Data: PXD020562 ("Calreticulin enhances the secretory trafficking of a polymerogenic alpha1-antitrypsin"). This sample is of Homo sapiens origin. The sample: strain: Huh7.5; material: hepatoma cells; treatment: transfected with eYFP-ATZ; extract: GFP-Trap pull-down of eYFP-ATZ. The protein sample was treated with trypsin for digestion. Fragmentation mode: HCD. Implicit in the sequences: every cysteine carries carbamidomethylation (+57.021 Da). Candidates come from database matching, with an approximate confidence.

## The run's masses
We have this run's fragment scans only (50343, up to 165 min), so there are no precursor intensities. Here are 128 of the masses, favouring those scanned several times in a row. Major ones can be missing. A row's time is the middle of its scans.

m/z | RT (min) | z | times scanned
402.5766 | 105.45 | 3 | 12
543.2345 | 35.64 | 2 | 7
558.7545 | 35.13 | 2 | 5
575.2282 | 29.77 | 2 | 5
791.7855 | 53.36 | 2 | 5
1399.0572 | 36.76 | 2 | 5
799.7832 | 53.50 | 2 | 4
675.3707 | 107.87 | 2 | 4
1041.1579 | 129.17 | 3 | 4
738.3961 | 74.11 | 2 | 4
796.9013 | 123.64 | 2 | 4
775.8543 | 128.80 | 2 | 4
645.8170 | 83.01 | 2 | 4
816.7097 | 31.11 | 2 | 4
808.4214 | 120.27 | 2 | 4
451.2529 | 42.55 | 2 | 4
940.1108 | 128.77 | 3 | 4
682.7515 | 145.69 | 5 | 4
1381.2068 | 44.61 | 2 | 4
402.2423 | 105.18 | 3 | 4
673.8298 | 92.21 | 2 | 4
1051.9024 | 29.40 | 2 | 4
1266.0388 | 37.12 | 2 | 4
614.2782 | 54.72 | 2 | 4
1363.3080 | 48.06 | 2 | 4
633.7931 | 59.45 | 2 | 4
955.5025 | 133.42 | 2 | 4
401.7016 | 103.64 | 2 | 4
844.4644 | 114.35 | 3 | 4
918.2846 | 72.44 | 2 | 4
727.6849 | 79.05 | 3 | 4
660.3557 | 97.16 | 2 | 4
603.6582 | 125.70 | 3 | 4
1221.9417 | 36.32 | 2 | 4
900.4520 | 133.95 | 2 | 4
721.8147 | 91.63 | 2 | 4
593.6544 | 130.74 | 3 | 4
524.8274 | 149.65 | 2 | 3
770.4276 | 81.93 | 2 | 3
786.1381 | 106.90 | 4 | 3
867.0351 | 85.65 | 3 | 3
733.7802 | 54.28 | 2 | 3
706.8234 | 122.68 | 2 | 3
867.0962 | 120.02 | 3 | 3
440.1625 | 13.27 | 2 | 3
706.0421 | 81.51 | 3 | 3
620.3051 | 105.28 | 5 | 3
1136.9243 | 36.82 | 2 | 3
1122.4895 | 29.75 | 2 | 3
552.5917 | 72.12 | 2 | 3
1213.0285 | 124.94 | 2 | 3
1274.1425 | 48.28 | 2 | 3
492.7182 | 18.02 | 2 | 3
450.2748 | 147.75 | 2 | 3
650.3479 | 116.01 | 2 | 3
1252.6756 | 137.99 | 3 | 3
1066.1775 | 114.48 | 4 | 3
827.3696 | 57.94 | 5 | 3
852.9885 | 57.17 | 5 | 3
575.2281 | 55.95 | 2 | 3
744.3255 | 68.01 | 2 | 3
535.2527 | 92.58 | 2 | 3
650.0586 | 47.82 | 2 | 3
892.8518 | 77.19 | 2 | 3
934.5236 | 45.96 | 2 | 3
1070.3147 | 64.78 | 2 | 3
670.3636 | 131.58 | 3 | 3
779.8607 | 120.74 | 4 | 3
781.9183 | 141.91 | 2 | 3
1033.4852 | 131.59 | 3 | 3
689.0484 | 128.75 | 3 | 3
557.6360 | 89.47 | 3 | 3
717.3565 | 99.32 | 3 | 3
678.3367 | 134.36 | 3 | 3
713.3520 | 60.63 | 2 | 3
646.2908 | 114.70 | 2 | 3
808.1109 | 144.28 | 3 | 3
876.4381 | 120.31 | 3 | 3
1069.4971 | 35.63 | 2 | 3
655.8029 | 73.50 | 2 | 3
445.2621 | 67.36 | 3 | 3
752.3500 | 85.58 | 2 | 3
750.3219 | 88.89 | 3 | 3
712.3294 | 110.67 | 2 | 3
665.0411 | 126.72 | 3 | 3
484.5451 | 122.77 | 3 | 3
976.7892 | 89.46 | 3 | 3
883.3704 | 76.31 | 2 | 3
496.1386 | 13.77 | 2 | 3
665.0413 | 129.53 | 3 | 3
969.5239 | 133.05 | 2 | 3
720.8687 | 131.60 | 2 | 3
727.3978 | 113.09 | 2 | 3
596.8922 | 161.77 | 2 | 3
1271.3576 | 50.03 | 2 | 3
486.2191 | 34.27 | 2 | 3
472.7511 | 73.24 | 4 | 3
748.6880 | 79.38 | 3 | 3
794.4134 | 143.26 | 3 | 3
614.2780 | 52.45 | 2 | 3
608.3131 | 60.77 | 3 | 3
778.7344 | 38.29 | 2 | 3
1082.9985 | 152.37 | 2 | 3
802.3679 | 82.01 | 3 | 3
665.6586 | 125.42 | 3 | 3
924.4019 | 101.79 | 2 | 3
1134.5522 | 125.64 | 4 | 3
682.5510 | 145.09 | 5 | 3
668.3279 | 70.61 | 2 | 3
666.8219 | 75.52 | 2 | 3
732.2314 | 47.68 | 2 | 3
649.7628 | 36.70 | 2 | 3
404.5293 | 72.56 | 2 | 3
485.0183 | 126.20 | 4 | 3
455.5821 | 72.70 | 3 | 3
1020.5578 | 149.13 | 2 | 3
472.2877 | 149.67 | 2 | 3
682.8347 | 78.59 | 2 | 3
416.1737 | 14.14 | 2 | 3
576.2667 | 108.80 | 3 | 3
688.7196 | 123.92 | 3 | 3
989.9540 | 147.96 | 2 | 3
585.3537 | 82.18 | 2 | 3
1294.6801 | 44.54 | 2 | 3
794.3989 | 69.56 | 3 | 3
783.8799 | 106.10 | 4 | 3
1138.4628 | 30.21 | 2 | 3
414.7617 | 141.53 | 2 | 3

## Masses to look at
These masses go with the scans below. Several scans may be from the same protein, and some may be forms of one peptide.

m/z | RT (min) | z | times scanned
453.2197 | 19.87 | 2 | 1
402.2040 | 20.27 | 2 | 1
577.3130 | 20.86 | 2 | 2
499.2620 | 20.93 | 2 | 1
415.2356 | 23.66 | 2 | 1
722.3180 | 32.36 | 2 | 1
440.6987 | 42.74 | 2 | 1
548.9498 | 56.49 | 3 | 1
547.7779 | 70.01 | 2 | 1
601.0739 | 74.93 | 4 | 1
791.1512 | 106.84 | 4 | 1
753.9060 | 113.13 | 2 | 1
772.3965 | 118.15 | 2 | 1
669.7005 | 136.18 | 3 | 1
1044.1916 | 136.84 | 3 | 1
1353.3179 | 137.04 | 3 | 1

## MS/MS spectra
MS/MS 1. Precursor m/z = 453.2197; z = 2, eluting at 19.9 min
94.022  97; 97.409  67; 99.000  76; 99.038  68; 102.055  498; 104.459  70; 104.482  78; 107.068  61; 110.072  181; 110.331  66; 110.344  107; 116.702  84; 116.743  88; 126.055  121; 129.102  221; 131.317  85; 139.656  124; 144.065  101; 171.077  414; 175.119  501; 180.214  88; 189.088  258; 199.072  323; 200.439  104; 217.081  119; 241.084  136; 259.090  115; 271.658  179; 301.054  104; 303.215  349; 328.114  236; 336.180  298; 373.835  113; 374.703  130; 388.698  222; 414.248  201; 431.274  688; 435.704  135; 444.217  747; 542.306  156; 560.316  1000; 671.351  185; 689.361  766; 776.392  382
Assignments:
mz,ion
102.055,a1
175.119,y1
189.088,a2
199.072,b2-H2O
217.081,b2
271.658,y4-H2O(2+)
303.215,y2
328.114,b3-H2O
336.180,y5-H2O(2+)
388.698,y6(2+)
414.248,y3-NH3
431.274,y3
444.217,precursor-H2O(2+)
542.306,y4-H2O
560.316,y4
671.351,y5-H2O
689.361,y5
776.392,y6
Leading candidate: ESEEQKR
Confidence: 0.99

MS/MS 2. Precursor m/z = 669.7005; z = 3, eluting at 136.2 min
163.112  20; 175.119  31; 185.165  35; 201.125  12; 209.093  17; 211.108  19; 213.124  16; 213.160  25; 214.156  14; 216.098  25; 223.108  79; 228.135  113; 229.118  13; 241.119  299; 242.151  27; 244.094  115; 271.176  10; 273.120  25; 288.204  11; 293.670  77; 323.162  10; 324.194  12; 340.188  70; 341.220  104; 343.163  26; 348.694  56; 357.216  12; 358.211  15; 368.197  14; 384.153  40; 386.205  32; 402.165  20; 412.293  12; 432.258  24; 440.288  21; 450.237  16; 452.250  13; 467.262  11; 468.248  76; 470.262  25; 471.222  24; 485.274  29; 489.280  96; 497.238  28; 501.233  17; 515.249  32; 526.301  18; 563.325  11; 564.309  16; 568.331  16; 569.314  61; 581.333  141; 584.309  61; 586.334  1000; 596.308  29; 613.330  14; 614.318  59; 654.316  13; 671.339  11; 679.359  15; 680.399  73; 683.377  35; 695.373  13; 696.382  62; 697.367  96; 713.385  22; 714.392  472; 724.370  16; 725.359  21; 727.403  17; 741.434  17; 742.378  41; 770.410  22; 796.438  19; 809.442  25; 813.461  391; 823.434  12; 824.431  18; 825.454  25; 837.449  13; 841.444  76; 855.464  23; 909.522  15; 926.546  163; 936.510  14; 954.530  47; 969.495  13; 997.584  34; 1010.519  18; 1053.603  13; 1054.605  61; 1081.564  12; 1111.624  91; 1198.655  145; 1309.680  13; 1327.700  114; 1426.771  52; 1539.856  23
Assignments:
mz,ion
450.237,b5-H2O
468.248,b5
563.325,b6-H2O
581.333,b6
680.399,b7
1327.700,b12
1426.771,y11
1539.856,y12
Leading candidate: VPPSSLVQERSFFVRMK
Confidence: 0.90

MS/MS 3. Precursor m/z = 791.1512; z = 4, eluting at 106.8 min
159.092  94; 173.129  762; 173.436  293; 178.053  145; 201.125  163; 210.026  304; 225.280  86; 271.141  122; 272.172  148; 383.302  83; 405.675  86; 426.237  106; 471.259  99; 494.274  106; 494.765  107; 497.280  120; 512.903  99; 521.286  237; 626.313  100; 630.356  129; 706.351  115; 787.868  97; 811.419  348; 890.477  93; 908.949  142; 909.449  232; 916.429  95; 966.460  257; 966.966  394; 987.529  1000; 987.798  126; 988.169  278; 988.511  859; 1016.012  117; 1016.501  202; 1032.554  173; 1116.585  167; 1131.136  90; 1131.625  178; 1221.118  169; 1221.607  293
Assignments:
mz,ion
173.129,a2
201.125,b2
271.141,int GNV
471.259,b5
494.274,y9(2+)
630.356,y6
890.477,y8
908.949,y17(2+)
909.449,y17(2+) M+1
966.460,y18(2+)
966.966,y18(2+) M+1
987.529,y9
1016.012,y19(2+)
1032.554,b10
1116.585,y10
1131.625,b11
1221.118,y23(2+)
Leading candidate: SLGNVIHPDVVVN(deam)GGQDQSKEPPYGADVLR
Confidence: 0.85

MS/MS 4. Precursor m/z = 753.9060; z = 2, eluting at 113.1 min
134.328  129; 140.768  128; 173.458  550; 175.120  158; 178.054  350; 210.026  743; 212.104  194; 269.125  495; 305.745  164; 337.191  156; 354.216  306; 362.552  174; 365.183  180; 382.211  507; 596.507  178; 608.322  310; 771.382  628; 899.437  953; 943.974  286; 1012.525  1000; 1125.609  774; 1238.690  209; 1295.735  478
Assignments:
mz,ion
175.120,y1
212.104,b2
269.125,b3
354.216,a4
365.183,b4-NH3
382.211,b4
608.322,y6
771.382,y7
899.437,y8
1012.525,y9
1125.609,y10
1238.690,y11
Leading candidate: PNGLILQYGTAGFR
Confidence: 0.99

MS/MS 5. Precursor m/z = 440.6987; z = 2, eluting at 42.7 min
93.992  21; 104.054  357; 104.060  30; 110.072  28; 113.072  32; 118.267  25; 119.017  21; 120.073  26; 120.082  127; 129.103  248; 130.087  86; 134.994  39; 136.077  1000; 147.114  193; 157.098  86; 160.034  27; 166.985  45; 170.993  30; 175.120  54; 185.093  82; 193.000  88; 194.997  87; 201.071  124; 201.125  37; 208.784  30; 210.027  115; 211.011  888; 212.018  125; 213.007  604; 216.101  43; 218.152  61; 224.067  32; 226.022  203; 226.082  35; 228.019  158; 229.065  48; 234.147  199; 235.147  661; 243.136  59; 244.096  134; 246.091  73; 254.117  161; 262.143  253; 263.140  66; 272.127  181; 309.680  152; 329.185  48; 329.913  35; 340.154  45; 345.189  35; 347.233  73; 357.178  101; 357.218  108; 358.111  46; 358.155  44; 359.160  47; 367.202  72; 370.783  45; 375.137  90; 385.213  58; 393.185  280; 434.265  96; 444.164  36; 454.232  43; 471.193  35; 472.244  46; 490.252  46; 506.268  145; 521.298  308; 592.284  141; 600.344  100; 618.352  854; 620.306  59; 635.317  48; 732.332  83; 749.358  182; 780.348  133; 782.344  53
Assignments:
mz,ion
104.054,imm. M
129.103,y1-H2O
130.087,y1-NH3
147.114,y1
229.065,b2-NH3
246.091,b2
262.143,y2
358.111,b3-NH3
375.137,b3
393.185,y3
471.193,b4-NH3
506.268,y4
635.317,y5
732.332,y6-NH3
749.358,y6
Leading candidate: MNEIMDK
Confidence: 0.99

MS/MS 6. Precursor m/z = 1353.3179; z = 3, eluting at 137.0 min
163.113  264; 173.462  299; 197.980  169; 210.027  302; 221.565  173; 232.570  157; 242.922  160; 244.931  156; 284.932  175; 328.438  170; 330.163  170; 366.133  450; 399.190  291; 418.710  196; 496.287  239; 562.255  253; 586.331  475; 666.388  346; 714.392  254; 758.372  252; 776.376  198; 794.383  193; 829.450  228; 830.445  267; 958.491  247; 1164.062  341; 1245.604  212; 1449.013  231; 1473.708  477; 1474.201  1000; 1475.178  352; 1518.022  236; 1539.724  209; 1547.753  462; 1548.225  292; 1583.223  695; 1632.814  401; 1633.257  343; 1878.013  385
Assignments:
mz,ion
366.133,b3
496.287,y4
562.255,b5-H2O
666.388,y6
776.376,b7-H2O
794.383,b7
829.450,y7
958.491,y8
1164.062,y20(2+)
1245.604,y21(2+)
1474.201,y26(2+)
1547.753,y27(2+)
1583.223,y28(2+)
1632.814,y29(2+)
Leading candidate: YSDLTTLVAFPSSSVYPTKDEEN(deam)NPLETEYGLSVYK
Confidence: 0.55
Other candidates: YSDLTTLVAFPSSSVYPTKDEENN(deam)PLETEYGLSVYK (confidence 0.25)
Localization is not certain.

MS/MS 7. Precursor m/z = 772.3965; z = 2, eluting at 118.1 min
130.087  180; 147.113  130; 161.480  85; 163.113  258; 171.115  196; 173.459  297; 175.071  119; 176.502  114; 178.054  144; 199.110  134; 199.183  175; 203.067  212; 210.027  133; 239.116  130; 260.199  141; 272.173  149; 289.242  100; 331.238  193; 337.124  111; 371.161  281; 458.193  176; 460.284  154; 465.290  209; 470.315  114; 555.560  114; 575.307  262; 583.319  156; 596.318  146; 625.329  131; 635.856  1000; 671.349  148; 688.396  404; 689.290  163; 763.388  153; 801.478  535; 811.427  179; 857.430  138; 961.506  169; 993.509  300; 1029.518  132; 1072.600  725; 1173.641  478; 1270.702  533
Assignments:
mz,ion
130.087,y1-NH3
147.113,y1
171.115,int PT-CO
175.071,a2
199.110,int PT
203.067,b2
260.199,y2
331.238,y3
371.161,b4
460.284,y4
575.307,y5
583.319,int PTGDVL
635.856,y12(2+)
688.396,y6
763.388,precursor-H2O(2+)
801.478,y7
1072.600,y10
1173.641,y11
1270.702,y12
Leading candidate: SDAPTGDVLLDEALK
Confidence: 0.99

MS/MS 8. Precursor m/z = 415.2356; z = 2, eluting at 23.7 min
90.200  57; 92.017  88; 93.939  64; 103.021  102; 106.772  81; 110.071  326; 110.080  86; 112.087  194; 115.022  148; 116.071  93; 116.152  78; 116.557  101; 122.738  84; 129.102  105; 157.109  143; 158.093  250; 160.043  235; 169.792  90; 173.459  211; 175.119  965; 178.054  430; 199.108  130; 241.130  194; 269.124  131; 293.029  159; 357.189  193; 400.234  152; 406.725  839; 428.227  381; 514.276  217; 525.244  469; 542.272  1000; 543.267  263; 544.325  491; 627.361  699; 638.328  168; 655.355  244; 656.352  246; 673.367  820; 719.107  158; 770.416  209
Assignments:
mz,ion
112.087,imm. R-NH3
157.109,y1-H2O
158.093,y1-NH3
175.119,y1
269.124,b2-NH3
357.189,b3
400.234,a4
406.725,precursor-NH3(2+)
428.227,b4
514.276,a5
525.244,b5-NH3
542.272,b5
544.325,y5
627.361,a6
638.328,b6-NH3
655.355,b6
673.367,y6
Leading candidate: REAANLR
Confidence: 0.99

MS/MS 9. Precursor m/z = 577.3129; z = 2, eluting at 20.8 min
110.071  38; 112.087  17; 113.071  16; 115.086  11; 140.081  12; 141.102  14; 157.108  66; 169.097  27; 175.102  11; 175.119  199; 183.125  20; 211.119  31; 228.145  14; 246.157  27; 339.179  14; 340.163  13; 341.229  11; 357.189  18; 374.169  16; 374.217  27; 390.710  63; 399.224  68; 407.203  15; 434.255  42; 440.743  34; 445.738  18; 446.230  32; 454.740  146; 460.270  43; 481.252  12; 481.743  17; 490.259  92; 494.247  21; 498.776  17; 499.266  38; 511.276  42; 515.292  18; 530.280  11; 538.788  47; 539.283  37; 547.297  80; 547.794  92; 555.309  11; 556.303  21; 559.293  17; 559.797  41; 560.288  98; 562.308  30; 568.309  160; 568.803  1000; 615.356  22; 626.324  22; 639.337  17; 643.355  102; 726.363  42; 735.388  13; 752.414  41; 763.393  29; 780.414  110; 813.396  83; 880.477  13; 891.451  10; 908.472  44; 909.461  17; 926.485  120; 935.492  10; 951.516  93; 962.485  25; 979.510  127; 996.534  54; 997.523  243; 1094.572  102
Assignments:
mz,ion
110.071,imm. H
112.087,imm. R-NH3
157.108,y1-H2O
175.119,y1
211.119,b2-NH3
228.145,b2
246.157,y2
341.229,b3
357.189,y3-NH3
374.217,y3
390.710,b7(2+)
407.203,y7(2+)
445.738,b8-H2O(2+)
446.230,b8-NH3(2+)
454.740,b8(2+)
481.252,b9-H2O(2+)
481.743,b9-NH3(2+)
490.259,b9(2+)
494.247,y4-NH3
499.266,y9(2+)
511.276,y4
515.292,b5
568.309,precursor-H2O(2+)
568.803,precursor-NH3(2+)
615.356,a6
626.324,b6-NH3
639.337,y5
643.355,b6
726.363,y6
752.414,a7
763.393,b7-NH3
780.414,b7
813.396,y7
880.477,a8
891.451,b8-NH3
908.472,b8
909.461,y8-NH3
926.485,y8
951.516,a9
962.485,b9-NH3
979.510,b9
997.523,y9
Leading candidate: RALSSQHQAR
Confidence: 0.99

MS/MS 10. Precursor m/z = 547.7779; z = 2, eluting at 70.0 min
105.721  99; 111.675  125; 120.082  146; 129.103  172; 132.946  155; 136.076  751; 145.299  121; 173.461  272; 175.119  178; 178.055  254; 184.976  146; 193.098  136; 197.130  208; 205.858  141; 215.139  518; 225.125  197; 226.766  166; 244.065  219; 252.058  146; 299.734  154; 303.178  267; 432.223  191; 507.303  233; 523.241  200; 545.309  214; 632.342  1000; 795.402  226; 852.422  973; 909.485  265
Assignments:
mz,ion
136.076,imm. Y
175.119,y1
215.139,a2
225.125,b2-H2O
303.178,y2
432.223,y3
545.309,y4
632.342,y5
795.402,y6
852.422,y7
Leading candidate: ELGYSLEQR
Confidence: 0.99

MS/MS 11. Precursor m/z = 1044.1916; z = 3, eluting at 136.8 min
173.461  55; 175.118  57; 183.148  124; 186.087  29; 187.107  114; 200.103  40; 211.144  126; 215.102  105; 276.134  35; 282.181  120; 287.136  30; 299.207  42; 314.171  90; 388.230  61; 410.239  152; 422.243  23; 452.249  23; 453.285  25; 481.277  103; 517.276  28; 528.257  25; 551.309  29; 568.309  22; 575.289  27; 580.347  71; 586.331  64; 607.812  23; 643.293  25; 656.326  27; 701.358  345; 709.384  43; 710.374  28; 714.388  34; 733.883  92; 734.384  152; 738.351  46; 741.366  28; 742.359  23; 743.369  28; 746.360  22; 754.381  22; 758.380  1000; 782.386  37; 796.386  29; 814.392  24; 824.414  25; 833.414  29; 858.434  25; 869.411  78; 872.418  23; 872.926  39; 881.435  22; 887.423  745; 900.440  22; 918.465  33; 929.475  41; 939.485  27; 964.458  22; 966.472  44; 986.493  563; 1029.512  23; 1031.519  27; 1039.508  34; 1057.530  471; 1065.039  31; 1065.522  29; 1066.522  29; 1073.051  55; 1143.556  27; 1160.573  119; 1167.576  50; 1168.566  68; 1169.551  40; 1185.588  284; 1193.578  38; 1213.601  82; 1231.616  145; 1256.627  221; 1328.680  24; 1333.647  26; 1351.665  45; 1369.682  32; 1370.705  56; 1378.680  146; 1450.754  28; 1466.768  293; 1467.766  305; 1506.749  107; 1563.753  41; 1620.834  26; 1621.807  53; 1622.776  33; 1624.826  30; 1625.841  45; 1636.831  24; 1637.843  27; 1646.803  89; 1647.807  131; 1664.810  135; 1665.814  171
Assignments:
mz,ion
175.118,y1
183.148,int PL-CO
186.087,int QG
187.107,a2
200.103,int AQ
211.144,int PL
215.102,b2
276.134,int FQ
282.181,int PLA
287.136,int QGT
314.171,b3
388.230,y3
410.239,int PLAQ
481.277,int PLAQA
517.276,y4
528.257,int NYLH
575.289,b5
580.347,int PLAQAV
701.358,y6
733.883,y14(2+)
734.384,y14(2+) M+1
738.351,b6
758.380,y7
782.386,b14(2+)
833.414,b7-H2O
869.411,y8-H2O
872.418,b16-H2O(2+)
872.926,b16-NH3(2+)
881.435,b16(2+)
887.423,y8
929.475,b17-NH3(2+)
986.493,y9
1039.508,y10-H2O
1057.530,y10
1073.051,b20(2+)
1143.556,b10-NH3
1160.573,b10
1167.576,y11-H2O
1168.566,y11-NH3
1185.588,y11
1213.601,b11-H2O
1231.616,b11
1256.627,y12
1378.680,b12
1466.768,y14
1467.766,y14 M+1
1506.749,b13
1563.753,b14
1624.826,y16
1625.841,y16 M+1
1646.803,b15-H2O
1647.807,b15-NH3
1664.810,b15
1665.814,b15 M+1
Leading candidate: DVVFNYLHATAFQGTPLAQAVEGPSENVR
Confidence: 0.99

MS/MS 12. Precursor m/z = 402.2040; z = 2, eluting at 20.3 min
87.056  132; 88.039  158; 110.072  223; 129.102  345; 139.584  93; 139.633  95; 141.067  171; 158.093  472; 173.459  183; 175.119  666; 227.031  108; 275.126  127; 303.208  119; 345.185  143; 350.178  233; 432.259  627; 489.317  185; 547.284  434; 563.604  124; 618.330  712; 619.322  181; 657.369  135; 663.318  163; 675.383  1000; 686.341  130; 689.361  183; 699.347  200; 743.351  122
Assignments:
mz,ion
87.056,a1
88.039,imm. D
158.093,a2
175.119,y1
345.185,y6(2+)
432.259,y3
547.284,y4
618.330,y5
689.361,y6
Leading candidate: NAADKER
Confidence: 0.98

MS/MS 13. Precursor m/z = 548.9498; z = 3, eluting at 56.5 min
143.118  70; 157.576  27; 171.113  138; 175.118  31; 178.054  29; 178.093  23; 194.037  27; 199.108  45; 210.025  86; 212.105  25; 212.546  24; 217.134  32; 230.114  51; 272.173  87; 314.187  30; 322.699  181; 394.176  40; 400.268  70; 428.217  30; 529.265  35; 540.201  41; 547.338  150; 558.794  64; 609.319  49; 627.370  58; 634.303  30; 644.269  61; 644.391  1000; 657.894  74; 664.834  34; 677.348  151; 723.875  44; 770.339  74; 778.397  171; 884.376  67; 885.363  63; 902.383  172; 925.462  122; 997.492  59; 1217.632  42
Assignments:
mz,ion
171.113,a2
175.118,y1
199.108,b2
212.105,int TQ-H2O
230.114,int TQ
272.173,y2
314.187,y5-NH3(2+)
322.699,y5(2+)
400.268,y3
428.217,b4
529.265,b5
547.338,y4
558.794,y10(2+)
609.319,y11(2+)
627.370,y5-NH3
644.391,y5
664.834,y12-NH3(2+)
723.875,y13(2+)
770.339,b8-H2O
884.376,b9-H2O
885.363,b9-NH3
902.383,b9
1217.632,y11
Leading candidate: TPTQTN(deam)GSNVPFKPR
Confidence: 0.90
Other candidates: TPTQTNGSN(deam)VPFKPR (confidence 0.10)
Localization is not certain.

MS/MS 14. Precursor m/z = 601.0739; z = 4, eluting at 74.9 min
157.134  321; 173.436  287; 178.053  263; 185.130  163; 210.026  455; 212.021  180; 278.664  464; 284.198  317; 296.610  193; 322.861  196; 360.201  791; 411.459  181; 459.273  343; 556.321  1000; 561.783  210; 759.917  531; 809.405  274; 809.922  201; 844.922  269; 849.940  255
Assignments:
mz,ion
157.134,a2
185.130,b2
278.664,y6(2+)
284.198,b3
360.201,y4
459.273,y5
556.321,y6
759.917,b14(2+)
Leading candidate: ALVLPHIASHHQVDPTEPVGGAR
Confidence: 0.90

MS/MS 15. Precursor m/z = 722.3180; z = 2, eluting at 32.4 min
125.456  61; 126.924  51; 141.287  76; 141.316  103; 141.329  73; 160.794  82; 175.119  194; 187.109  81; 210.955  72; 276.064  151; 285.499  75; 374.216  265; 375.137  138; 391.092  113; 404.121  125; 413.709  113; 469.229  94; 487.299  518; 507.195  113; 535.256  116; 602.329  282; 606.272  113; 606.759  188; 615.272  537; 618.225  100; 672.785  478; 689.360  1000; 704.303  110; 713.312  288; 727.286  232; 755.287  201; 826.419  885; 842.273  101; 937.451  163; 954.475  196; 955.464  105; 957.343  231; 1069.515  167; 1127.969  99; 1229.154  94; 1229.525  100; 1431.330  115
Assignments:
mz,ion
175.119,y1
187.109,a2
276.064,int DC
374.216,y3
375.137,b3
391.092,int DCD
404.121,int CDQ
413.709,y7(2+)
469.229,y8-NH3(2+)
487.299,y4
535.256,y9(2+)
602.329,y5
606.272,y10-H2O(2+)
606.759,y10-NH3(2+)
615.272,y10(2+)
618.225,b5
672.785,y11(2+)
689.360,y6
713.312,precursor-H2O(2+)
727.286,a6
755.287,b6
826.419,y7
937.451,y8-NH3
954.475,y8
957.343,b8
1069.515,y9
1229.525,y10
Leading candidate: VDCDQHSDIAQR
Confidence: 0.99

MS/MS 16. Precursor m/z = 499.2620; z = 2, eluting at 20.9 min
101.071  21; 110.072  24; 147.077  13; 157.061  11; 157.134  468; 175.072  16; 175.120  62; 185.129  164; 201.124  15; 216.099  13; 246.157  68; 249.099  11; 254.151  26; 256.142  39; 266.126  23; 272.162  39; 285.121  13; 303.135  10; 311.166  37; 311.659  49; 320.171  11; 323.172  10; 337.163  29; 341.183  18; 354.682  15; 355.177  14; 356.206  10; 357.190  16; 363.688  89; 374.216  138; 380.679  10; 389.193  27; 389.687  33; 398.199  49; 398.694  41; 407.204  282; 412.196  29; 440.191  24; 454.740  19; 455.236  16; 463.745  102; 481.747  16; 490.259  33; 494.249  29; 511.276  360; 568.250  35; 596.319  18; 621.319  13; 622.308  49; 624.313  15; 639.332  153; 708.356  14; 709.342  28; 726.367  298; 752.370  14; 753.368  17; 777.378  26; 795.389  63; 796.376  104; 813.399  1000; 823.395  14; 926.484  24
Compared with scan 9, the neutral mass is about 156.10 Da lighter. Shared peaks include scan 9's y2, y3, y4, y5, y6, y7, y7(2+) and y8. Shifted by that mass: that scan's b3 to 185.129 (b2 here), b7 to 624.313 (b6 here), b8 to 752.370 (b7 here).
Assignments:
mz,ion
101.071,imm. Q
110.072,imm. H
147.077,int SS-CO
157.061,int SS-H2O
157.134,a2
175.072,int SS
175.120,y1
185.129,b2
201.124,int LS
216.099,int SQ
246.157,y2
254.151,b3-H2O
256.142,y4(2+)
266.126,int QH
272.162,b3
311.659,y5-NH3(2+)
320.171,y5(2+)
337.163,int HQA
341.183,b4-H2O
354.682,y6-H2O(2+)
355.177,y6-NH3(2+)
356.206,y3-H2O
357.190,y3-NH3
363.688,y6(2+)
374.216,y3
398.199,y7-H2O(2+)
398.694,y7-NH3(2+)
407.204,y7(2+)
440.191,int SSQH
454.740,y8-H2O(2+)
455.236,y8-NH3(2+)
463.745,y8(2+)
490.259,precursor-H2O(2+)
494.249,y4-NH3
511.276,y4
596.319,a6
622.308,y5-NH3
624.313,b6
639.332,y5
708.356,y6-H2O
709.342,y6-NH3
726.367,y6
752.370,b7
795.389,y7-H2O
796.376,y7-NH3
813.399,y7
926.484,y8
Leading candidate: ALSSQHQAR
Confidence: 0.99

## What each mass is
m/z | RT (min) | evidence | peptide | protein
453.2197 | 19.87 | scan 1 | ESEEQKR | GLUD1 (or a close relative)
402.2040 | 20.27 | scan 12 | NAADKER | GOLPH3
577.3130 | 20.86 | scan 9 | RALSSQHQAR | HSPA5
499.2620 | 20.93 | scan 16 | ALSSQHQAR | HSPA5
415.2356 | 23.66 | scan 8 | REAANLR | MIA3
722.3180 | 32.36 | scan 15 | VDCDQHSDIAQR | ERP44
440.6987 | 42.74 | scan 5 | MNEIMDK | BCCIP
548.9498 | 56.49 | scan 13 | TPTQTN(deam)GSNVPFKPR (site uncertain) | GTF2I
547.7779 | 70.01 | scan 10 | ELGYSLEQR | HPF1 (or a close relative)
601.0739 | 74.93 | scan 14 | ALVLPHIASHHQVDPTEPVGGAR | PEG10
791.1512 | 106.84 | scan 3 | SLGNVIHPDVVVN(deam)GGQDQSKEPPYGADVLR | IARS2
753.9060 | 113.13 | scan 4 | PNGLILQYGTAGFR | PGM3
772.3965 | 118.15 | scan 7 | SDAPTGDVLLDEALK | GOLPH3
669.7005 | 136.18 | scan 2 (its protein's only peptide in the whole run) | VPPSSLVQERSFFVRMK | NPAS1 (rests on one peptide)
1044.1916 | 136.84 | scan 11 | DVVFNYLHATAFQGTPLAQAVEGPSENVR | UQCRC1
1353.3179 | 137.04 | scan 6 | YSDLTTLVAFPSSSVYPTKDEEN(deam)NPLETEYGLSVYK (uncertain) | MCM3, if the peptide is right

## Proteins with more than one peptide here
- Scans 7 and 12: 2 peptides of Golgi phosphoprotein 3 (GOLPH3, Q9H4A6). These scans cover residues 21-27 and 124-138 of its 298 residues.
- Scans 9 and 16: 2 peptides of Endoplasmic reticulum chaperone BiP (HSPA5, P11021). These scans cover residues 297-306 of its 654 residues.